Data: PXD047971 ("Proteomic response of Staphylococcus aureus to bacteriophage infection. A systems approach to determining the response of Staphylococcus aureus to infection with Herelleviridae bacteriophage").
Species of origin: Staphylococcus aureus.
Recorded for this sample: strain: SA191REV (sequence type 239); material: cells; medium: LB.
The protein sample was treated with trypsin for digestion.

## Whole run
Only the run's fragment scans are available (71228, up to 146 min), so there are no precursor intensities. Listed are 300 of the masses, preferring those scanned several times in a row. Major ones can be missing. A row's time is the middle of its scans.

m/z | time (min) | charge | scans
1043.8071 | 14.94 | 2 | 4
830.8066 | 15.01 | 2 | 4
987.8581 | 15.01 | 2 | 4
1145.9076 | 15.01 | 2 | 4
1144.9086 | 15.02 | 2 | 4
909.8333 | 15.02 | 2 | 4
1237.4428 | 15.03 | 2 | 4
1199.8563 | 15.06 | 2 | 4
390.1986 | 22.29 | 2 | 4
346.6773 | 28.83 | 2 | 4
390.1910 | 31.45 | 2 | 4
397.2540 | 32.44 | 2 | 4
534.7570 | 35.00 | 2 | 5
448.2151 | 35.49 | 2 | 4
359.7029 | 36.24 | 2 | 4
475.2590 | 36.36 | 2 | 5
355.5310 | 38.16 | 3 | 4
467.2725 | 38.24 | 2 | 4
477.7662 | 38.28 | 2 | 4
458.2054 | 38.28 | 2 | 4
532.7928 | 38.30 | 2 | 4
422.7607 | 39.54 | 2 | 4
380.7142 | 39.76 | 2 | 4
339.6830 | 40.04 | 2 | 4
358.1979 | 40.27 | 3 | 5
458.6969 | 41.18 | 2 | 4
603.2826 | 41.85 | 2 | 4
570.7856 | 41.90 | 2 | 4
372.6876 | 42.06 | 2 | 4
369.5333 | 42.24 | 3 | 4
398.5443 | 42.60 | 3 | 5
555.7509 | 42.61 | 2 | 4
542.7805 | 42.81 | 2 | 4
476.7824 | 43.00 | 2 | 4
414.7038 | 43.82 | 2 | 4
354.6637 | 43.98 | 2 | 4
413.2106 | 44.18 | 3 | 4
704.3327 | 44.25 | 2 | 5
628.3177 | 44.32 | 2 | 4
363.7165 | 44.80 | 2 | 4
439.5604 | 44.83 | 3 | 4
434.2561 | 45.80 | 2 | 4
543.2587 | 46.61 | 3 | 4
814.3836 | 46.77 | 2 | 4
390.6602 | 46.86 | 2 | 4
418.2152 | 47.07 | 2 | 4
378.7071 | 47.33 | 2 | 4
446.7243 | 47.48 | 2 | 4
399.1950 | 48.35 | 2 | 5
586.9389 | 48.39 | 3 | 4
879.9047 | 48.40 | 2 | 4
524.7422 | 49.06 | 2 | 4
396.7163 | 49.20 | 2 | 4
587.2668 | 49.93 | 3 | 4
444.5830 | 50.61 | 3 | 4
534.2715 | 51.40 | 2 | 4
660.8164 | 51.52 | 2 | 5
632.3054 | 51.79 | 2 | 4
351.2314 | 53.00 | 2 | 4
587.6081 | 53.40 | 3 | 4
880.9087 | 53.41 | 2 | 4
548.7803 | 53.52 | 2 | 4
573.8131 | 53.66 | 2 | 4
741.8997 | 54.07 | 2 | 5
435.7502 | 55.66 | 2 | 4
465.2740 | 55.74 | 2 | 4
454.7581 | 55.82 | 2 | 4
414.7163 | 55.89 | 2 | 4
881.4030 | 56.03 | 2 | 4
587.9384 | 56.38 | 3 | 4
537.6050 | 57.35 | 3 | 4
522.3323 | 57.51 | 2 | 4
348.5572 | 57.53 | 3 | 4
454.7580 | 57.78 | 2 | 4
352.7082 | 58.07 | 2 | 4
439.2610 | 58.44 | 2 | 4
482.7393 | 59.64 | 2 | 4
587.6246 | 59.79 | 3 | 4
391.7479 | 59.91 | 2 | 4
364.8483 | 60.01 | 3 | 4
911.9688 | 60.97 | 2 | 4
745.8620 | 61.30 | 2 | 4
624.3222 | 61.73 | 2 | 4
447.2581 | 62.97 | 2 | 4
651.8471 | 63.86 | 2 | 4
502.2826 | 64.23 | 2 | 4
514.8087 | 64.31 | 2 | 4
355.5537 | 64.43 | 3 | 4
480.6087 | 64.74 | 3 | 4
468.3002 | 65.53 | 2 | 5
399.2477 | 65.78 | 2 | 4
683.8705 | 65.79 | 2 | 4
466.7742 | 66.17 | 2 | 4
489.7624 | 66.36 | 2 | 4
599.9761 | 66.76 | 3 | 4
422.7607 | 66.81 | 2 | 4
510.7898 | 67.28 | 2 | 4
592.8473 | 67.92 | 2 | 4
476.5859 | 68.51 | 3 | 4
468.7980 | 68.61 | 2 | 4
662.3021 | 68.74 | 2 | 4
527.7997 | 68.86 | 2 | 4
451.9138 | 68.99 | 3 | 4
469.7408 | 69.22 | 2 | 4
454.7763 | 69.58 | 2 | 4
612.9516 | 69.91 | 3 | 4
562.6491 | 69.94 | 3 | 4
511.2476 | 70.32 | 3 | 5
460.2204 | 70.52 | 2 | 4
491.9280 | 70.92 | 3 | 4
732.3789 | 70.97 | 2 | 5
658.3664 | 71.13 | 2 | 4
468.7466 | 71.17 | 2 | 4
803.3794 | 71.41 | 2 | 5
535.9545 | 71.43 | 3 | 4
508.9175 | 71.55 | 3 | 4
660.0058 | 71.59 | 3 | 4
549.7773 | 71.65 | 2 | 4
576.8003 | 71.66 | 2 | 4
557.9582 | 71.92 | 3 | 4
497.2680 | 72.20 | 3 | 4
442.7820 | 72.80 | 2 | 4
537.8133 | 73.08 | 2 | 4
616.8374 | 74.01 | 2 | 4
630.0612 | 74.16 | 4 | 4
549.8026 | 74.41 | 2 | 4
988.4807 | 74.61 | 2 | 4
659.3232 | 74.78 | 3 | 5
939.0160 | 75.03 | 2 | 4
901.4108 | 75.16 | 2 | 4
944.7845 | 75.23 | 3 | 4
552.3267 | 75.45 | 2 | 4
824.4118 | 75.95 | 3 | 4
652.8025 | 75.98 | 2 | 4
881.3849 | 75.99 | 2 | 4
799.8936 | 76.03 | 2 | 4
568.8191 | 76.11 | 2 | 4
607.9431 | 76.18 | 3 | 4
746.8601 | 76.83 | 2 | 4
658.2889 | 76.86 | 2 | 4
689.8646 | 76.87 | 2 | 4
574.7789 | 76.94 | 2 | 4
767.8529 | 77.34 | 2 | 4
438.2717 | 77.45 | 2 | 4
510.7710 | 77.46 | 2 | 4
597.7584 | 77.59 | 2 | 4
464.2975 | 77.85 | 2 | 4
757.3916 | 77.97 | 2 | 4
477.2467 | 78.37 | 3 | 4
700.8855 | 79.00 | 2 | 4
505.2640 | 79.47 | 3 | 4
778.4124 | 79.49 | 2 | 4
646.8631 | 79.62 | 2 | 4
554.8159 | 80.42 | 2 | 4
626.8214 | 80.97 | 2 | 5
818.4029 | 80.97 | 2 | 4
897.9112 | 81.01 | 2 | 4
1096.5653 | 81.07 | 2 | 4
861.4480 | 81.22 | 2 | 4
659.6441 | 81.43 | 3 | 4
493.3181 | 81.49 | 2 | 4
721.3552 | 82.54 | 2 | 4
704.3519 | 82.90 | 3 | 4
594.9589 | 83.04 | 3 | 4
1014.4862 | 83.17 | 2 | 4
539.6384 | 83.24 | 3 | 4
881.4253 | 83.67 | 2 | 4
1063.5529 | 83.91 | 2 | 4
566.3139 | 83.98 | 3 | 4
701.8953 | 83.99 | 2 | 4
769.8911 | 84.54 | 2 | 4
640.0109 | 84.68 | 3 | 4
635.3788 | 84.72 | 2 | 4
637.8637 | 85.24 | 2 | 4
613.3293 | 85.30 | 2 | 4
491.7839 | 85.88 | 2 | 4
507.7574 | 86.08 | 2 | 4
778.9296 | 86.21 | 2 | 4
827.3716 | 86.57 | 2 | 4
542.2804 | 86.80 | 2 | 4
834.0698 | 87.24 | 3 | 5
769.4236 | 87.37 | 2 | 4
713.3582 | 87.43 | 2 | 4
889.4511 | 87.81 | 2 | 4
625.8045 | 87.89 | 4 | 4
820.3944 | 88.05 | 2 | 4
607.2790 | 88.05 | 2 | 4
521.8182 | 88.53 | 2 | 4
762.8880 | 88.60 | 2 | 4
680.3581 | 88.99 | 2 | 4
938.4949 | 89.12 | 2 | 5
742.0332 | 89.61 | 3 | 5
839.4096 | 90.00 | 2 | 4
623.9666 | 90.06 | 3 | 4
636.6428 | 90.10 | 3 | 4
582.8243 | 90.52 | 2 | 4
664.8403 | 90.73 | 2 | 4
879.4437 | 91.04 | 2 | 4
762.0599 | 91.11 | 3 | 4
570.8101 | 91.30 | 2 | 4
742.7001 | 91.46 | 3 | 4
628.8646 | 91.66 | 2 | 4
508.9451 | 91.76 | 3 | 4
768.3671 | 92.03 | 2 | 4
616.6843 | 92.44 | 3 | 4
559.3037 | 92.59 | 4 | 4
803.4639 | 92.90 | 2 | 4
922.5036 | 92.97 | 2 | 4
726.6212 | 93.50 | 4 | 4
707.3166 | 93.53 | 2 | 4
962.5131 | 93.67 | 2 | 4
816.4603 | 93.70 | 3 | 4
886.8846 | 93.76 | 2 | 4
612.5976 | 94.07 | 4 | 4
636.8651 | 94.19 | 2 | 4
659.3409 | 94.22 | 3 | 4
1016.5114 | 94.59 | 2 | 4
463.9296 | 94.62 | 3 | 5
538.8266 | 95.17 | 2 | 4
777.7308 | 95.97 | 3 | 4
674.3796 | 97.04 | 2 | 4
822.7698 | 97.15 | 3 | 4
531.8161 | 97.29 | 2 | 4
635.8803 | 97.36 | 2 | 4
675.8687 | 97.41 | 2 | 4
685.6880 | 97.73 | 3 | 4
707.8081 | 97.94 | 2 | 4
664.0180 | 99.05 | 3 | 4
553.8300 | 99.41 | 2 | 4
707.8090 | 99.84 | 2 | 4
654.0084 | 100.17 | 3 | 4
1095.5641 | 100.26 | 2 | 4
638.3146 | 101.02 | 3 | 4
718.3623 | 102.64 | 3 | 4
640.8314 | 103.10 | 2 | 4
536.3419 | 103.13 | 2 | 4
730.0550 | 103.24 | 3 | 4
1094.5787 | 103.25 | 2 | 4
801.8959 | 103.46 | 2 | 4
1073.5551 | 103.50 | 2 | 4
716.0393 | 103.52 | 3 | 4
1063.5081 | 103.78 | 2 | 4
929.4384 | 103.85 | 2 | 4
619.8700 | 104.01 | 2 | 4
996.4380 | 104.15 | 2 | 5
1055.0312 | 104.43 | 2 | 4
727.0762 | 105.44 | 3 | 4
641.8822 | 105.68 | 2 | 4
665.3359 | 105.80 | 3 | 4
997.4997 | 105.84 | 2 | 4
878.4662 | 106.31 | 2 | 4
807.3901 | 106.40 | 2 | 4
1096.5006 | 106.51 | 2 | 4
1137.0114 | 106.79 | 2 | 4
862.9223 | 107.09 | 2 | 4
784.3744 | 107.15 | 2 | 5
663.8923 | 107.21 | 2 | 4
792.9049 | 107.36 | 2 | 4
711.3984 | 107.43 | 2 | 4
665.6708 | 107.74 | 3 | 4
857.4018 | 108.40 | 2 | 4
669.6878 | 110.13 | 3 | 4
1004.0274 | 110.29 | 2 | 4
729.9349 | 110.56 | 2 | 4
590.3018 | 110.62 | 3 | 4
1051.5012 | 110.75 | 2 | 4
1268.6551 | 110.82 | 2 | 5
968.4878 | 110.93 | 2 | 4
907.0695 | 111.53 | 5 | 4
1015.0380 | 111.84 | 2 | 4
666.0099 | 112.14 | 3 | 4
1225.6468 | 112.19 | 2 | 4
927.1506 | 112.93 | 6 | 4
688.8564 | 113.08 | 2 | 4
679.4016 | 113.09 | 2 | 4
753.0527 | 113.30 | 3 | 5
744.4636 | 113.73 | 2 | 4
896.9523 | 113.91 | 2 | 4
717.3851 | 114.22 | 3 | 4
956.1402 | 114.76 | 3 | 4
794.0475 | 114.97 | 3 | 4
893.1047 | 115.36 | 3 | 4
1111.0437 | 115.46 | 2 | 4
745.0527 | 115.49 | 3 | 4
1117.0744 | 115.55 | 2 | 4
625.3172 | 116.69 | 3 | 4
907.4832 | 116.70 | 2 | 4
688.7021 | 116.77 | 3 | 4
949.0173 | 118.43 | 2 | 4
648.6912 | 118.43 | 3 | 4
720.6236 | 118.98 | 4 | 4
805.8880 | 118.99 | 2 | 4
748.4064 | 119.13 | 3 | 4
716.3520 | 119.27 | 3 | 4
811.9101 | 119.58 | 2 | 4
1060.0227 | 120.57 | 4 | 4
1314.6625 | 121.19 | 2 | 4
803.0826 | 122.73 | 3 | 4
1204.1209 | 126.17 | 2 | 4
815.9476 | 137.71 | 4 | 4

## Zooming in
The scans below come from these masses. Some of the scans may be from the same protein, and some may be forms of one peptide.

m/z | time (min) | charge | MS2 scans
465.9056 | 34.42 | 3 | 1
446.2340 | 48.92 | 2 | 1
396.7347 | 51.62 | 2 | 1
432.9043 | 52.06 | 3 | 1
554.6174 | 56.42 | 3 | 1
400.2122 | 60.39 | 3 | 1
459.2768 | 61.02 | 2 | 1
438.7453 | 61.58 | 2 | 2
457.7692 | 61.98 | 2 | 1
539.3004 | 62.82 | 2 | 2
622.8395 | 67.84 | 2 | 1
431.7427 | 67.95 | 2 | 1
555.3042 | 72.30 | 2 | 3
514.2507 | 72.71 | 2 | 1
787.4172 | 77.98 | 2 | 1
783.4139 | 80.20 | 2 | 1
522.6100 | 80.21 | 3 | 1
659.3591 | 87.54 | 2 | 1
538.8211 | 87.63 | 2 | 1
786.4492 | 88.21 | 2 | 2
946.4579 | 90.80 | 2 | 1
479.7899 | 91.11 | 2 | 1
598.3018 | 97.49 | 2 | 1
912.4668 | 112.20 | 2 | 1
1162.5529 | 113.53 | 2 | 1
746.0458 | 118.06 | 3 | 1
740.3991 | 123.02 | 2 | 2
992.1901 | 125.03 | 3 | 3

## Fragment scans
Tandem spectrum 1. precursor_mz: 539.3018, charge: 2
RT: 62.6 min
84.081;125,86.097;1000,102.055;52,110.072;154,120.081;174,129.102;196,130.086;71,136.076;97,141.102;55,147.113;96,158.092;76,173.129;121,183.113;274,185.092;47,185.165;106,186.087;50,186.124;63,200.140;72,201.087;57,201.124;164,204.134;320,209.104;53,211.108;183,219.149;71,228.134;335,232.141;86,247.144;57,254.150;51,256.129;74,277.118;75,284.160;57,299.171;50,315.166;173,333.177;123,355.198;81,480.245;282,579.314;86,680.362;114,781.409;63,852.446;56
Explained peaks:
| m/z | ion |
|---|---|
| 147.113 | y1 |
| 129.102 | y1-H2O |
| 130.086 | y1-NH3 |
| 185.165 | a2 |
| 84.081 | immonium K-NH3 |
| 86.097 | immonium L/I |
| 120.081 | immonium F |
Assignment: LVTVFAGQDK
Reliability: tentative
Next best: TVTTVKENGK at M+1 (doubtful)
More than one sequence is compatible with the scan.
Protein: Bacilliredoxin SAV1514 (SAV1514, Q99TX9), if the peptide is right
Likely also present: LNATTVFEGK, 2+, precursor 540.29. Ions: y2 204.134, b2 228.134, b3 299.171, y3 333.177, y4 480.245, y5 579.314, y6 680.362, y7 781.409, y8 852.446

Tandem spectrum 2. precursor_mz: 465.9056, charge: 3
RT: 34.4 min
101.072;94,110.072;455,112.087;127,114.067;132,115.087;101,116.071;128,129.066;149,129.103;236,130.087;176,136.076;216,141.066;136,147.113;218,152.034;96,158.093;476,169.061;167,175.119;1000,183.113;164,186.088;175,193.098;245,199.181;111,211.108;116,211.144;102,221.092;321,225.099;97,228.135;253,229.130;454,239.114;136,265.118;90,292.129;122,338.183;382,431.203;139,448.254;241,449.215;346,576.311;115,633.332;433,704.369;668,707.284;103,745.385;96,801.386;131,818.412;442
Explained peaks:
| m/z | ion |
|---|---|
| 147.113 | y1 |
| 745.385 | y7 |
| 186.088 | b2 |
| 129.103 | y1-H2O |
| 130.087 | y1-NH3 |
| 169.061 | b2-NH3 |
| 158.093 | a2 |
| 101.072 | immonium Q |
| 110.072 | immonium H |
Assignment: GQQTHVNGDQALK
Reliability: fairly confident
Protein: Transcriptional regulator LytR (lytR_2, A0A6K1I1E2)

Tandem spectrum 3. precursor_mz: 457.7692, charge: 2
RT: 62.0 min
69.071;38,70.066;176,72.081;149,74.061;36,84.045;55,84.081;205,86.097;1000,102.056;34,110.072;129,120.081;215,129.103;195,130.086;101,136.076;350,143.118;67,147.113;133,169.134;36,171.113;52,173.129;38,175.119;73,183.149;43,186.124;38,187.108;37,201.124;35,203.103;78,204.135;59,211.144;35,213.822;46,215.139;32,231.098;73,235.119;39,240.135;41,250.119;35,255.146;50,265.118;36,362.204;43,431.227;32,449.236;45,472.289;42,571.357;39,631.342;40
Explained peaks:
| m/z | ion |
|---|---|
| 175.119 | y1 |
| 472.289 | y4 |
| 571.357 | y5 |
| 231.098 | b2 |
| 255.146 | y2-NH3 |
| 74.061 | a1 |
| 203.103 | a2 |
| 173.129 | internal SI-CO |
| 183.149 | internal IP-CO |
| 187.108 | internal VS |
| 201.124 | internal SI |
| 211.144 | internal IP |
| 70.066 | immonium P |
| 72.081 | immonium V |
| 84.045 | immonium E-H2O |
| 86.097 | immonium L/I |
| 102.056 | immonium E |
Assignment: TEIVSIPR
Reliability: confident
Protein: Transcriptional regulator LytR (lytR_2, A0A6K1I1E2)

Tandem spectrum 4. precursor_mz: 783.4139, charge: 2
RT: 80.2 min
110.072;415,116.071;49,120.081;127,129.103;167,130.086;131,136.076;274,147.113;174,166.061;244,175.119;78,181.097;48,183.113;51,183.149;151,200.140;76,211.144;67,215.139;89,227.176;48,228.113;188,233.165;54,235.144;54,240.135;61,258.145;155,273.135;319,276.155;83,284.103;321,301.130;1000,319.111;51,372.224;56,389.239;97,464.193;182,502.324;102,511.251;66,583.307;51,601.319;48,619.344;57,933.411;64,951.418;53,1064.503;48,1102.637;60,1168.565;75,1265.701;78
Explained peaks:
| m/z | ion |
|---|---|
| 147.113 | y1 |
| 276.155 | y2 |
| 389.239 | y3 |
| 502.324 | y4 |
| 1102.637 | y10 |
| 1265.701 | y11 |
| 301.130 | b2 |
| 464.193 | b3 |
| 951.418 | b8 |
| 1064.503 | b9 |
| 129.103 | y1-H2O |
| 130.086 | y1-NH3 |
| 258.145 | y2-H2O |
| 933.411 | b8-H2O |
| 273.135 | a2 |
| 215.139 | internal LT |
| 227.176 | internal LL |
| 110.072 | immonium H |
| 136.076 | immonium Y |
Assignment: YHYGLTDTLLLEK
Reliability: confident
Protein: Methyltransferase (rsmD, A0AAJ4YXD2)

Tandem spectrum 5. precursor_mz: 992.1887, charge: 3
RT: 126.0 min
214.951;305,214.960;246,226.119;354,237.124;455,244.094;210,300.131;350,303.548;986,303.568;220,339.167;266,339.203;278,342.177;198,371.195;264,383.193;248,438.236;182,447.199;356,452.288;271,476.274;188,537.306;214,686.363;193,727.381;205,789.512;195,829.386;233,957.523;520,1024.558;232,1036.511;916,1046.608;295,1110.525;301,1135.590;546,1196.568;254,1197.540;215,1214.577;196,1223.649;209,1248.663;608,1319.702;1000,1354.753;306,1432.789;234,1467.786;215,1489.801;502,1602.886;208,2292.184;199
Explained peaks: no ion series assigned
Assignment: unassigned

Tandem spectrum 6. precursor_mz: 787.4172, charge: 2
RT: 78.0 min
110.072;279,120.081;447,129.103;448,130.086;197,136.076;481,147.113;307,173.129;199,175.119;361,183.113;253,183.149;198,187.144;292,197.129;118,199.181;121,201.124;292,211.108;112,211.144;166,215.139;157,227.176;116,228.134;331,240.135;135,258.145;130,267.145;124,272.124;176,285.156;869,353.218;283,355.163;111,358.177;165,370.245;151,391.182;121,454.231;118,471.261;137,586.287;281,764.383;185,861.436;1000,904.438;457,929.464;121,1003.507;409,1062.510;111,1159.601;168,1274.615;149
Explained peaks:
| m/z | ion |
|---|---|
| 147.113 | y1 |
| 391.182 | y3 |
| 764.383 | y6 |
| 861.436 | y7 |
| 1062.510 | y9 |
| 228.134 | b2 |
| 285.156 | b3 |
| 129.103 | y1-H2O |
| 130.086 | y1-NH3 |
| 258.145 | y2-H2O |
| 211.108 | b2-NH3 |
| 267.145 | b3-H2O |
| 358.177 | internal PPY |
| 471.261 | internal PPYI |
| 586.287 | internal PPYID |
| 136.076 | immonium Y |
Assignment: LNGLISNPPYIDEK at M+1
Reliability: confident
Protein: Release factor glutamine methyltransferase (prmC, A0A5S9I4U9)

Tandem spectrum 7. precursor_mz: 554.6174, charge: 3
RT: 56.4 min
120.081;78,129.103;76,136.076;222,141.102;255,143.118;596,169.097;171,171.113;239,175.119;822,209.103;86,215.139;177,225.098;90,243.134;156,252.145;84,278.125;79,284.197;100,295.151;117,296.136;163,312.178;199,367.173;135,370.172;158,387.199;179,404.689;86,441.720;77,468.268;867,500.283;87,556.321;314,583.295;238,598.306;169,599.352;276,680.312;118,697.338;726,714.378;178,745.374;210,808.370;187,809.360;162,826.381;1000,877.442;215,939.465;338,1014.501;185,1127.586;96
Explained peaks:
| m/z | ion |
|---|---|
| 175.119 | y1 |
| 387.199 | y3 |
| 500.283 | y4 |
| 599.352 | y5 |
| 714.378 | y6 |
| 877.442 | y7 |
| 1014.501 | y8 |
| 1127.586 | y9 |
| 169.097 | b2 |
| 370.172 | y3-NH3 |
| 141.102 | a2 |
| 278.125 | internal ASH-H2O |
| 296.136 | internal ASH |
| 367.173 | internal AASH |
| 136.076 | immonium Y |
Assignment: PAASHALHYDVLPDR
Reliability: confident
Protein: Bacilliredoxin SAV1514 (SAV1514, Q99TX9)

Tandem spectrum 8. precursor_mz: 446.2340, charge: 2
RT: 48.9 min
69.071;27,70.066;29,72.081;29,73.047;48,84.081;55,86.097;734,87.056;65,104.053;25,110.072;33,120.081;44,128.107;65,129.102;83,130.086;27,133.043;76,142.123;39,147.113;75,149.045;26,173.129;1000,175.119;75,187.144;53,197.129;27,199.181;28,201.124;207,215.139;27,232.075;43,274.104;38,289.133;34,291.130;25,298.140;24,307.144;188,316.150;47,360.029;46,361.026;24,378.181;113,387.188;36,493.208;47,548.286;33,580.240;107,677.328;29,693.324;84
Explained peaks:
| m/z | ion |
|---|---|
| 175.119 | y1 |
| 548.286 | y4 |
| 677.328 | y5 |
| 215.139 | b2 |
| 197.129 | b2-H2O |
| 187.144 | a2 |
| 86.097 | immonium L/I |
| 104.053 | immonium M |
Assignment: ITEMIER
Reliability: fairly confident
Protein: Bacilliredoxin SAV1514 (SAV1514, Q99TX9)
Likely also present: SILSDAC(cam)K, 2+, precursor 447.22. Ions: y1 147.113, b2 201.124, y2 307.144, y3 378.181, y4 493.208, y5 580.240, y6 693.324

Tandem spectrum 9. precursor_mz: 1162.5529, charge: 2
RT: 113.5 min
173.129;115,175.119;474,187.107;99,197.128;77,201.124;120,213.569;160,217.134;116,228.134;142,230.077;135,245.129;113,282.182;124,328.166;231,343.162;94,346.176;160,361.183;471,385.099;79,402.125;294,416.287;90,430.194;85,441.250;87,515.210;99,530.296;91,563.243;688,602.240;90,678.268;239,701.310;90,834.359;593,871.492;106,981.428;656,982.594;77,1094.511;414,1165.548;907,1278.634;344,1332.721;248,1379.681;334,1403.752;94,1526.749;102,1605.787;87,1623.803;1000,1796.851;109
Explained peaks:
| m/z | ion |
|---|---|
| 175.119 | y1 |
| 361.183 | y3 |
| 563.243 | y5 |
| 678.268 | y6 |
| 834.359 | y8 |
| 981.428 | y9 |
| 1094.511 | y10 |
| 1165.548 | y11 |
| 1278.634 | y12 |
| 1379.681 | y13 |
| 1526.749 | y14 |
| 1623.803 | y15 |
| 187.107 | b2 |
| 701.310 | b7 |
| 1605.787 | y15-H2O |
| 282.182 | b3-H2O |
| 173.129 | internal SL-CO |
| 201.124 | internal SL |
| 217.134 | internal PF-CO |
| 228.134 | internal LN |
| 230.077 | internal ND |
| 245.129 | internal PF |
| 328.166 | internal PFT-H2O |
| 343.162 | internal LND |
| 346.176 | internal PFT |
| 402.125 | internal NDGD |
| 430.194 | internal SLND |
| 530.296 | internal PFTIA |
Assignment: VSLNDGDPFTIALFGVDSDADR
Reliability: confident
Protein: Transcriptional regulator LytR (lytR_2, A0A6K1I1E2)

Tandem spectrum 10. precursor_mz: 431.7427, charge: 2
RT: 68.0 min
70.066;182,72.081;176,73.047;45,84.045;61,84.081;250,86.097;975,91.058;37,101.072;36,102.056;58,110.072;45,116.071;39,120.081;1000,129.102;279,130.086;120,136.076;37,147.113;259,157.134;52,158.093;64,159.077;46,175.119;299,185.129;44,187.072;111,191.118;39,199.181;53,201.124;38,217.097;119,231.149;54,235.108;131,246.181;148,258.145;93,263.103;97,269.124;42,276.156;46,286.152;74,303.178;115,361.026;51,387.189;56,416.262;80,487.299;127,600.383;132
Explained peaks:
| m/z | ion |
|---|---|
| 175.119 | y1 |
| 303.178 | y2 |
| 416.262 | y3 |
| 487.299 | y4 |
| 600.383 | y5 |
| 263.103 | b2 |
| 158.093 | y1-NH3 |
| 286.152 | y2-NH3 |
| 235.108 | a2 |
| 157.134 | internal LA-CO |
| 185.129 | internal LA |
| 84.045 | immonium Q-NH3 |
| 86.097 | immonium L/I |
| 101.072 | immonium Q |
| 120.081 | immonium F |
Assignment: FDLALQR
Reliability: confident
Protein: Release factor glutamine methyltransferase (prmC, A0A5S9I4U9)

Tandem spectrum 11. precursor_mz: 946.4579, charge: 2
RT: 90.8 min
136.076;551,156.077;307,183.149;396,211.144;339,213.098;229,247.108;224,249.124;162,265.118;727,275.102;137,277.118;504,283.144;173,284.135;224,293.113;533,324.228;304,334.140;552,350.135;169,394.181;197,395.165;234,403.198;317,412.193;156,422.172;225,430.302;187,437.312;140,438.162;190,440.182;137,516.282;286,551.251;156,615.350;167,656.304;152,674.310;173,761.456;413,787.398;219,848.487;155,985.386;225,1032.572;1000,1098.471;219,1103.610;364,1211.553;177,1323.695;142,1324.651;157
Explained peaks:
| m/z | ion |
|---|---|
| 430.302 | y4 |
| 761.456 | y7 |
| 848.487 | y8 |
| 1032.572 | y10 |
| 1103.610 | y11 |
| 1323.695 | y13 |
| 293.113 | b2 |
| 440.182 | b3 |
| 275.102 | b2-H2O |
| 422.172 | b3-H2O |
| 265.118 | a2 |
| 249.124 | internal FE-CO |
| 277.118 | internal FE |
| 334.140 | internal FEG |
| 350.135 | internal EGY |
| 403.198 | internal PSFA |
| 516.282 | internal PSFAL |
| 615.350 | internal PSFALV |
| 136.076 | immonium Y |
Assignment: EYFEGYAPSSPSFALVK
Reliability: confident
Protein: Bacilliredoxin SAV1514 (SAV1514, Q99TX9)

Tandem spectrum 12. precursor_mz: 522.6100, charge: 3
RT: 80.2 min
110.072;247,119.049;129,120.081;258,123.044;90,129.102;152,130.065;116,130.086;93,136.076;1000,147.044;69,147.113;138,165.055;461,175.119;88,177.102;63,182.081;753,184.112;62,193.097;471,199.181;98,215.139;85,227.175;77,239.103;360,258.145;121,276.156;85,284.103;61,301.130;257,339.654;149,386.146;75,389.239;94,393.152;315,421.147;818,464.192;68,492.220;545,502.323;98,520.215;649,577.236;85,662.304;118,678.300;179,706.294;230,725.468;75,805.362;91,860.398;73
Same neutral mass as scan 4, at another charge and at about the same time. Shared peaks include scan 4's b2, b3, y1, y2, y3 and y4.
Explained peaks:
| m/z | ion |
|---|---|
| 147.113 | y1 |
| 276.156 | y2 |
| 389.239 | y3 |
| 502.323 | y4 |
| 301.130 | b2 |
| 464.192 | b3 |
| 129.102 | y1-H2O |
| 130.086 | y1-NH3 |
| 258.145 | y2-H2O |
| 110.072 | immonium H |
| 136.076 | immonium Y |
Assignment: YHYGLTDTLLLEK
Reliability: confident
Protein: Methyltransferase (rsmD, A0AAJ4YXD2)

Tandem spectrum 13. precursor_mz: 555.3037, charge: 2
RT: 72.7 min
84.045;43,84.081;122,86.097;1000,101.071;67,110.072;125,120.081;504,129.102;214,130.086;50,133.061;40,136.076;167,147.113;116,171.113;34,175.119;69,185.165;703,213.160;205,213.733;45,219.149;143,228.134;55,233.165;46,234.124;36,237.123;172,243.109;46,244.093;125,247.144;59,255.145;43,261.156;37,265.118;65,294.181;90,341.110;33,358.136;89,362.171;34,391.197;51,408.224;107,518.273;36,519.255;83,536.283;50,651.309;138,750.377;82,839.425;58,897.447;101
Explained peaks:
| m/z | ion |
|---|---|
| 147.113 | y1 |
| 294.181 | y2 |
| 408.224 | y3 |
| 536.283 | y4 |
| 651.309 | y5 |
| 750.377 | y6 |
| 897.447 | y7 |
| 213.160 | b2 |
| 129.102 | y1-H2O |
| 130.086 | y1-NH3 |
| 391.197 | y3-NH3 |
| 518.273 | y4-H2O |
| 519.255 | y4-NH3 |
| 185.165 | a2 |
| 219.149 | internal FV-CO |
| 243.109 | internal QN |
| 244.093 | internal DQ |
| 247.144 | internal FV |
| 358.136 | internal DQN |
| 362.171 | internal FVD |
| 84.045 | immonium Q-NH3 |
| 84.081 | immonium K-NH3 |
| 86.097 | immonium L/I |
| 101.071 | immonium Q |
| 120.081 | immonium F |
Assignment: VIFVDQNFK
Reliability: confident
Protein: Methyltransferase (rsmD, A0AAJ4YXD2)

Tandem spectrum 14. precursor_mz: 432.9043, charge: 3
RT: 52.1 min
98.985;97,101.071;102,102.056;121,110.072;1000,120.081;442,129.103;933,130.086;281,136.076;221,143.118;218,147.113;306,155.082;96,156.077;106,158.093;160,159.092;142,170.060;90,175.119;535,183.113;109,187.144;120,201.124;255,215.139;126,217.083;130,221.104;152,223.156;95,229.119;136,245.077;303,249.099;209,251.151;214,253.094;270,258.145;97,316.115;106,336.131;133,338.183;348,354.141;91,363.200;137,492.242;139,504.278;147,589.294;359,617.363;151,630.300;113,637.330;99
Explained peaks:
| m/z | ion |
|---|---|
| 147.113 | y1 |
| 504.278 | y4 |
| 617.363 | y5 |
| 229.119 | b2 |
| 129.103 | y1-H2O |
| 130.086 | y1-NH3 |
| 258.145 | y2-NH3 |
| 201.124 | a2 |
| 316.115 | internal DEA |
| 101.071 | immonium Q |
| 102.056 | immonium E |
| 110.072 | immonium H |
Assignment: LDEAIHLTQQK at M+1
Reliability: fairly confident
Protein: Release factor glutamine methyltransferase (prmC, A0A5S9I4U9)

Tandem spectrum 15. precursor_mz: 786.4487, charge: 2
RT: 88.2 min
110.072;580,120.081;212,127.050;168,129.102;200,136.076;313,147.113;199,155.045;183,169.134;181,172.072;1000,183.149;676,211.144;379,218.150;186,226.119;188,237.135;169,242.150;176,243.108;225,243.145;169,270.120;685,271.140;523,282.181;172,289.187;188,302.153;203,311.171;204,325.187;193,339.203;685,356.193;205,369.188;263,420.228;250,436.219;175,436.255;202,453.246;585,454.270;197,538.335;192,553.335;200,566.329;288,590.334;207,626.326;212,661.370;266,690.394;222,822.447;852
Explained peaks: no ion series assigned
Assignment: unassigned
Several fragments fit a peptide of similar m/z: GNVLNTAQIAGIMAAK, 2+, precursor 786.43. Ions: y1 147.113, b2 172.072, y2 218.150, b3 271.140, y3 289.187, y4 420.228, y6 590.334, y7 661.370

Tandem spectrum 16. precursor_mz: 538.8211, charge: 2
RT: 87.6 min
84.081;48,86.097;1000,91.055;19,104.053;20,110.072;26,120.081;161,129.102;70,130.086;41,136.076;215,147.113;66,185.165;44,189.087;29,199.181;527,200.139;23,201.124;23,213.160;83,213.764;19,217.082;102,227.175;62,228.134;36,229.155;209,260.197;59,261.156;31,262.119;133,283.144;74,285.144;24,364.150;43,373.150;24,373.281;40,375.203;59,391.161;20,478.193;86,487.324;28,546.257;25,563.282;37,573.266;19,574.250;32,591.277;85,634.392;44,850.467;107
Explained peaks:
| m/z | ion |
|---|---|
| 147.113 | y1 |
| 260.197 | y2 |
| 373.281 | y3 |
| 487.324 | y4 |
| 634.392 | y5 |
| 850.467 | y7 |
| 227.175 | b2 |
| 129.102 | y1-H2O |
| 130.086 | y1-NH3 |
| 199.181 | a2 |
| 189.087 | internal SE-CO |
| 200.139 | internal NL-CO |
| 201.124 | internal IS |
| 217.082 | internal SE |
| 228.134 | internal NL |
| 262.119 | internal FN |
| 364.150 | internal SEF |
| 373.150 | internal EFN-H2O |
| 375.203 | internal FNL |
| 391.161 | internal EFN |
| 478.193 | internal SEFN |
| 84.081 | immonium K-NH3 |
| 86.097 | immonium L/I |
| 120.081 | immonium F |
Assignment: LISEFNLLK
Reliability: confident
Protein: Methyltransferase (rsmD, A0AAJ4YXD2)

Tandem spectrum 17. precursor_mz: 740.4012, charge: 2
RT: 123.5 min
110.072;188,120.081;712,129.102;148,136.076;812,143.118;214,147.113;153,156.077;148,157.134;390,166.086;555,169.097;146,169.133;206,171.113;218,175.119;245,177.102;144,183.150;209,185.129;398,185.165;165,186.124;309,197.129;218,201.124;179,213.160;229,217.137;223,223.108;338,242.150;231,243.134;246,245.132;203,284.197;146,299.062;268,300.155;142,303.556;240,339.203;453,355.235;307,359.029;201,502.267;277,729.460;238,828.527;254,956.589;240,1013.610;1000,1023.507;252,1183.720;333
Explained peaks:
| m/z | ion |
|---|---|
| 166.086 | y1 |
| 223.108 | y2 |
| 245.132 | b2 |
| 217.137 | a2 |
| 284.197 | internal LLG |
| 300.155 | internal LGE |
| 339.203 | internal PIQ |
| 502.267 | internal PIQY |
| 120.081 | immonium F |
| 136.076 | immonium Y |
Assignment: MLLGEPIQYIVGF
Reliability: tentative
Protein: Release factor glutamine methyltransferase (prmC, A0A5S9I4U9), if the peptide is right

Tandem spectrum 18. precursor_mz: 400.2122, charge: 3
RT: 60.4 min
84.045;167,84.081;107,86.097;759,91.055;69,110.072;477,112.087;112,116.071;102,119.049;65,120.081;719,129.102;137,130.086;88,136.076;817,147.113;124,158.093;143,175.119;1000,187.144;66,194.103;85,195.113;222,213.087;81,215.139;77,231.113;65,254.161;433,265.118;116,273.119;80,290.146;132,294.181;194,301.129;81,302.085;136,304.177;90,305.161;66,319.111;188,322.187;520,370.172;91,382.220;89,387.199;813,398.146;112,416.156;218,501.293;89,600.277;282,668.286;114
Explained peaks:
| m/z | ion |
|---|---|
| 175.119 | y1 |
| 290.146 | y2 |
| 387.199 | y3 |
| 194.103 | y3 2+ |
| 322.187 | b3 |
| 600.277 | b5 |
| 158.093 | y1-NH3 |
| 273.119 | y2-NH3 |
| 370.172 | y3-NH3 |
| 304.177 | b3-H2O |
| 213.087 | internal PD |
| 301.129 | internal HY |
| 416.156 | internal HYD |
| 86.097 | immonium L/I |
| 110.072 | immonium H |
| 112.087 | immonium R-NH3 |
| 136.076 | immonium Y |
Assignment: ALHYDVLPDR
Reliability: confident
Protein: Bacilliredoxin SAV1514 (SAV1514, Q99TX9)

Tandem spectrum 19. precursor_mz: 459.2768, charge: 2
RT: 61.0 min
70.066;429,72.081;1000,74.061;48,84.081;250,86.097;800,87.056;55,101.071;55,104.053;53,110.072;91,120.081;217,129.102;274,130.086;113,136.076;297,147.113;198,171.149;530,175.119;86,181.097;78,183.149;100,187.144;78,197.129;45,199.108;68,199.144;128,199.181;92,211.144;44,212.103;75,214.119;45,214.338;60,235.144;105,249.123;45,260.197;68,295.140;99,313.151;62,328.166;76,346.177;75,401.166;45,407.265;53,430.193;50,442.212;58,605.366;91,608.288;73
Explained peaks:
| m/z | ion |
|---|---|
| 147.113 | y1 |
| 260.197 | y2 |
| 407.265 | y3 |
| 605.366 | y5 |
| 199.144 | b2 |
| 129.102 | y1-H2O |
| 130.086 | y1-NH3 |
| 171.149 | a2 |
| 181.097 | internal PT-H2O |
| 199.108 | internal PT |
| 212.103 | internal NP |
| 214.119 | internal VN |
| 249.123 | internal TF |
| 295.140 | internal NPT-H2O |
| 313.151 | internal NPT |
| 328.166 | internal PTF-H2O |
| 346.177 | internal PTF |
| 70.066 | immonium P |
| 72.081 | immonium V |
| 74.061 | immonium T |
| 84.081 | immonium K-NH3 |
| 86.097 | immonium L/I |
| 87.056 | immonium N |
| 120.081 | immonium F |
Assignment: VVNPTFIK
Reliability: confident
Protein: Aminodeoxychorismate lyase (EIH03_06400, A0AB37XVL4)

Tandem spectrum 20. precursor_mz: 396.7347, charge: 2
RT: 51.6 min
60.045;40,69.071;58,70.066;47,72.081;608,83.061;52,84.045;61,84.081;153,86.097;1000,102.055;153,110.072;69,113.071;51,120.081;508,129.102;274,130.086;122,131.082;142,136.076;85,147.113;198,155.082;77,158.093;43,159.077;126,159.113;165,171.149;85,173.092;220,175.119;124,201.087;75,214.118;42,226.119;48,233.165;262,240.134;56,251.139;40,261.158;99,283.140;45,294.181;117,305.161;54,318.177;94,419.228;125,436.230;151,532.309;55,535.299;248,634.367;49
Explained peaks:
| m/z | ion |
|---|---|
| 147.113 | y1 |
| 318.177 | y3 |
| 419.228 | y4 |
| 261.158 | b2 |
| 532.309 | b5 |
| 129.102 | y1-H2O |
| 130.086 | y1-NH3 |
| 233.165 | a2 |
| 131.082 | internal TG-CO |
| 159.077 | internal TG |
| 84.081 | immonium K-NH3 |
| 86.097 | immonium L/I |
| 120.081 | immonium F |
Assignment: IFITGNK
Reliability: confident
Protein: Transcriptional regulator LytR (lytR_2, A0A6K1I1E2)

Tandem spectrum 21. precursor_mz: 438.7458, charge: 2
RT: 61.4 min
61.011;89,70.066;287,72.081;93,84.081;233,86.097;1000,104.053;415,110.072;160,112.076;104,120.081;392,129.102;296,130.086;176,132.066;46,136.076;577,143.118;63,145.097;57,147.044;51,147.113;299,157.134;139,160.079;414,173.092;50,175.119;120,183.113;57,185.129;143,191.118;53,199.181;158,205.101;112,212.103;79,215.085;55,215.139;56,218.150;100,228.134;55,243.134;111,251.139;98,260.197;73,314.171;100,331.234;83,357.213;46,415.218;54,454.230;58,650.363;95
Explained peaks:
| m/z | ion |
|---|---|
| 147.113 | y1 |
| 218.150 | y2 |
| 331.234 | y3 |
| 129.102 | y1-H2O |
| 130.086 | y1-NH3 |
| 215.085 | b2-H2O |
| 205.101 | a2 |
| 314.171 | internal ALE |
| 415.218 | internal TALE |
| 84.081 | immonium K-NH3 |
| 86.097 | immonium L/I |
| 104.053 | immonium M |
Assignment: MTALELAK
Reliability: fairly confident
Protein: YafY family transcriptional regulator (CV021_11830, A0A6B5T451)

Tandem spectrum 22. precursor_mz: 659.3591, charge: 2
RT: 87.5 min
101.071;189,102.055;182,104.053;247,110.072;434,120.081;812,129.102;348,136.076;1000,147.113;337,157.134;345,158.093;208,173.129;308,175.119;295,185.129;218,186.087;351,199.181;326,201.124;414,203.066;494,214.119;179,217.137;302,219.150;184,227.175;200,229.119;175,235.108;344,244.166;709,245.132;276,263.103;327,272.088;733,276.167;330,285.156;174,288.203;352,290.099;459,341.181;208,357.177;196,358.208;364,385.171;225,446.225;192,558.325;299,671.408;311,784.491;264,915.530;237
Explained peaks:
| m/z | ion |
|---|---|
| 147.113 | y1 |
| 244.166 | y2 |
| 358.208 | y3 |
| 558.325 | y5 |
| 671.408 | y6 |
| 784.491 | y7 |
| 915.530 | y8 |
| 203.066 | b2 |
| 290.099 | b3 |
| 129.102 | y1-H2O |
| 341.181 | y3-NH3 |
| 272.088 | b3-H2O |
| 385.171 | b4-H2O |
| 104.053 | immonium M |
Assignment: SDSIMILSINPK
Reliability: confident
Protein: Transcriptional regulator LytR (lytR_2, A0A6K1I1E2)

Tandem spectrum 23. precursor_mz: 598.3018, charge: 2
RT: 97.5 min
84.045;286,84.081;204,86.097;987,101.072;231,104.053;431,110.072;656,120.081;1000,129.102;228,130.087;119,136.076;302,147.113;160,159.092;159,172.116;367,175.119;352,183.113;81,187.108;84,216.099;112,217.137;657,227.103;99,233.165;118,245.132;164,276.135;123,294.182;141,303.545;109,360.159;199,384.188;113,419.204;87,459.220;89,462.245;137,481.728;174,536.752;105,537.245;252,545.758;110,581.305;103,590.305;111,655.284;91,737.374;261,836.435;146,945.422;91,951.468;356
Explained peaks:
| m/z | ion |
|---|---|
| 175.119 | y1 |
| 462.245 | y3 |
| 590.305 | y4 |
| 737.374 | y5 |
| 836.435 | y6 |
| 951.468 | y7 |
| 245.132 | b2 |
| 360.159 | b3 |
| 217.137 | a2 |
| 276.135 | internal FQ |
| 84.045 | immonium Q-NH3 |
| 86.097 | immonium L/I |
| 101.072 | immonium Q |
| 104.053 | immonium M |
| 120.081 | immonium F |
| 159.092 | immonium W |
Assignment: MLDVFQWTR
Reliability: confident
Protein: Release factor glutamine methyltransferase (prmC, A0A5S9I4U9)

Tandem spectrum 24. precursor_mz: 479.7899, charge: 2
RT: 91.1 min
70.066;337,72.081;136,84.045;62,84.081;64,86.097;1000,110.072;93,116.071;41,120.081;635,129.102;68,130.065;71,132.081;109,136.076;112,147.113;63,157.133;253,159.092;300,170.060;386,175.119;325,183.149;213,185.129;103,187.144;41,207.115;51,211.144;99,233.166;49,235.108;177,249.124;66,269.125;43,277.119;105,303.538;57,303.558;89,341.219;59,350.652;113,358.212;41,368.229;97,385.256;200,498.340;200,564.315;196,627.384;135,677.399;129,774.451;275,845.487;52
Explained peaks:
| m/z | ion |
|---|---|
| 175.119 | y1 |
| 385.256 | y3 |
| 498.340 | y4 |
| 627.384 | y5 |
| 774.451 | y6 |
| 845.487 | y7 |
| 185.129 | b2 |
| 368.229 | y3-NH3 |
| 157.133 | a2 |
| 183.149 | internal IP-CO |
| 211.144 | internal IP |
| 249.124 | internal FE-CO |
| 277.119 | internal FE |
| 70.066 | immonium P |
| 84.045 | immonium E-H2O |
| 86.097 | immonium L/I |
| 120.081 | immonium F |
Assignment: LAFEIPLR
Reliability: confident
Protein: Multidrug efflux pump SdrM (sdrM, Q99S97)

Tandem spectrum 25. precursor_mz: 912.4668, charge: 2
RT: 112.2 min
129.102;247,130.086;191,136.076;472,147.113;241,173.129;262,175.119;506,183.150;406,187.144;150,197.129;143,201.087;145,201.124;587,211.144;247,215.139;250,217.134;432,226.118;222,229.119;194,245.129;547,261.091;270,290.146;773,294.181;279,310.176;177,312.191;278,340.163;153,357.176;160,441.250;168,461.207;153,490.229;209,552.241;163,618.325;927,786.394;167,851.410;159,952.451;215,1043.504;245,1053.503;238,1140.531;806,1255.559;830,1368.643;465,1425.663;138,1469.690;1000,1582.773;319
Explained peaks:
| m/z | ion |
|---|---|
| 147.113 | y1 |
| 618.325 | y5 |
| 229.119 | b2 |
| 357.176 | b3 |
| 129.102 | y1-H2O |
| 130.086 | y1-NH3 |
| 201.124 | a2 |
| 490.229 | internal QFDV |
| 136.076 | immonium Y |
Assignment: DIQFDVIFLDPPYNK
Reliability: tentative
Protein: Methyltransferase (rsmD, A0AAJ4YXD2), if the peptide is right

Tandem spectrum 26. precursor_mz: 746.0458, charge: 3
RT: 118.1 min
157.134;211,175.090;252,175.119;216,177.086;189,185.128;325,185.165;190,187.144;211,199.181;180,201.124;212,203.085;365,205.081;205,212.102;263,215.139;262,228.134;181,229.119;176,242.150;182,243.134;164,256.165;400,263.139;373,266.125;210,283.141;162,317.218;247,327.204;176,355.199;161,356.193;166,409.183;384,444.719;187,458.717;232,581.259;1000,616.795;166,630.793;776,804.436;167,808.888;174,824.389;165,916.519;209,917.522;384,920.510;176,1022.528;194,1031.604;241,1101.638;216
Explained peaks:
| m/z | ion |
|---|---|
| 266.125 | b2 |
| 283.141 | b5 2+ |
| 409.183 | b7 2+ |
| 458.717 | b8 2+ |
| 581.259 | b10 2+ |
| 630.793 | b11 2+ |
| 327.204 | internal NVI |
| 356.193 | internal INQ |
Assignment: HQIEGHDVMNVINQLQTLF
Reliability: tentative
Protein: Bacilliredoxin SAV1514 (SAV1514, Q99TX9), if the peptide is right

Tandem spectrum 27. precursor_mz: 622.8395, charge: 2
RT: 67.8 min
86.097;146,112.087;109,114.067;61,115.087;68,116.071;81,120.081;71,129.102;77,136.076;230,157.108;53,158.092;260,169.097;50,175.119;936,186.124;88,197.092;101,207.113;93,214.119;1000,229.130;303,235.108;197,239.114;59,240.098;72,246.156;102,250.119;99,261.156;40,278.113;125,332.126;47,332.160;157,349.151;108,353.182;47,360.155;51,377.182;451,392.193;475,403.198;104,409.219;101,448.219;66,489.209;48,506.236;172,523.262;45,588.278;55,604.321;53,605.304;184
Explained peaks:
| m/z | ion |
|---|---|
| 261.156 | y2 |
| 332.160 | y6 2+ |
| 129.102 | y1-H2O |
| 239.114 | b2-H2O |
| 240.098 | b2-NH3 |
| 353.182 | b3-NH3 |
| 229.130 | a2 |
| 86.097 | immonium L/I |
Assignment: QQIVLEAMANK
Reliability: tentative
Protein: Transcriptional regulator LytR (lytR_2, A0A6K1I1E2), if the peptide is right

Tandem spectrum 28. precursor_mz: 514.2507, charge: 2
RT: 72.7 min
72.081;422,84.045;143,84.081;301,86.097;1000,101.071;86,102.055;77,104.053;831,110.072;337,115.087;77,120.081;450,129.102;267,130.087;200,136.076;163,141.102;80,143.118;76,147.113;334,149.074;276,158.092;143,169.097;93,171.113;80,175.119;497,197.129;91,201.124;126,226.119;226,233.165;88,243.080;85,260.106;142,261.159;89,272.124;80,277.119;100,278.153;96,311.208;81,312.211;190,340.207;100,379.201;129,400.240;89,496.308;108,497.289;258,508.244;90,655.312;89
Explained peaks:
| m/z | ion |
|---|---|
| 147.113 | y1 |
| 278.153 | y2 |
| 379.201 | y3 |
| 508.244 | y4 |
| 655.312 | y5 |
| 260.106 | b2 |
| 129.102 | y1-H2O |
| 130.087 | y1-NH3 |
| 243.080 | b2-NH3 |
| 233.165 | internal LF-CO |
| 261.159 | internal LF |
| 277.119 | internal FE |
| 84.045 | immonium E-H2O |
| 84.081 | immonium K-NH3 |
| 86.097 | immonium L/I |
| 101.071 | immonium Q |
| 102.055 | immonium E |
| 104.053 | immonium M |
| 120.081 | immonium F |
Assignment: MQLFETMK
Reliability: confident
Protein: Aminodeoxychorismate lyase (EIH03_06400, A0AB37XVL4)

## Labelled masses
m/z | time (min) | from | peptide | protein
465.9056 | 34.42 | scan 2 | GQQTHVNGDQALK | Transcriptional regulator LytR (A0A6K1I1E2)
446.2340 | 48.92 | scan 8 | ITEMIER | SAV1514
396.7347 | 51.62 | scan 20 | IFITGNK | Transcriptional regulator LytR (A0A6K1I1E2)
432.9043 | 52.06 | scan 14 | LDEAIHLTQQK at M+1 | prmC
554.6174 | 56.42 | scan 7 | PAASHALHYDVLPDR | SAV1514
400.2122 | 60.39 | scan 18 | ALHYDVLPDR | SAV1514
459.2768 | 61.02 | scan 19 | VVNPTFIK | Aminodeoxychorismate lyase (A0AB37XVL4)
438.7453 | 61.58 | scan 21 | MTALELAK | YafY family transcriptional regulator (A0A6B5T451)
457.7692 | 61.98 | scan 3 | TEIVSIPR | Transcriptional regulator LytR (A0A6K1I1E2)
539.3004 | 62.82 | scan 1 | LVTVFAGQDK (uncertain) | SAV1514, if the peptide is right
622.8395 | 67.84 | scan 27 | QQIVLEAMANK (uncertain) | Transcriptional regulator LytR (A0A6K1I1E2), if the peptide is right
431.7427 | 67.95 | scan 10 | FDLALQR | prmC
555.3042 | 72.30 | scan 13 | VIFVDQNFK | rsmD
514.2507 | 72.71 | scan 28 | MQLFETMK | Aminodeoxychorismate lyase (A0AB37XVL4)
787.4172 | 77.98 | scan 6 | LNGLISNPPYIDEK at M+1 | prmC
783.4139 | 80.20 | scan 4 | YHYGLTDTLLLEK | rsmD
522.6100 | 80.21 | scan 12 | YHYGLTDTLLLEK | rsmD
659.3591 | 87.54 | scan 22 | SDSIMILSINPK | Transcriptional regulator LytR (A0A6K1I1E2)
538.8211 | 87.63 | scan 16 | LISEFNLLK | rsmD
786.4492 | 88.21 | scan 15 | unknown | -
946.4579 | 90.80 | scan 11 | EYFEGYAPSSPSFALVK | SAV1514
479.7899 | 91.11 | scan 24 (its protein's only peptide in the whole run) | LAFEIPLR | sdrM (rests on one peptide)
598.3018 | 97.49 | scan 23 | MLDVFQWTR | prmC
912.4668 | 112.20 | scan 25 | DIQFDVIFLDPPYNK (only a guess) | rsmD, if the peptide is right
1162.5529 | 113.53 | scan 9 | VSLNDGDPFTIALFGVDSDADR | Transcriptional regulator LytR (A0A6K1I1E2)
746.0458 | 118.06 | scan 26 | HQIEGHDVMNVINQLQTLF (uncertain) | SAV1514, if the peptide is right
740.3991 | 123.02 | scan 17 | MLLGEPIQYIVGF (only a guess) | prmC, if the peptide is right
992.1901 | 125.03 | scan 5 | unknown | -

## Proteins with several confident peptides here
- Scans 2, 3, 9, 20 and 22: 5 peptides of Transcriptional regulator LytR (lytR_2, A0A6K1I1E2). These scans cover residues 38-44, 61-82, 91-102, 106-113 and 191-203 of its 315 residues. Scan 27 may belong here too.
- Scans 4, 12, 13 and 16: 3 peptides of Methyltransferase (rsmD, A0AAJ4YXD2). These scans cover residues 65-73, 132-140 and 166-178 of its 180 residues. Scan 25 may belong here too.
- Scans 6, 10, 14 and 23: 4 peptides of Release factor glutamine methyltransferase (prmC, A0A5S9I4U9). These scans cover residues 8-18, 29-37, 56-62 and 178-191 of its 278 residues. Scan 17 may belong here too.
- Scans 7, 8, 11 and 18: 4 peptides of Bacilliredoxin SAV1514 (SAV1514, Q99TX9). These scans cover residues 61-75, 93-109 and 113-119 of its 145 residues. Scans 1 and 26 may belong here too.
- Scans 19 and 28: 2 peptides of Aminodeoxychorismate lyase (EIH03_06400, A0AB37XVL4). These scans cover residues 1-8 and 91-98 of its 216 residues.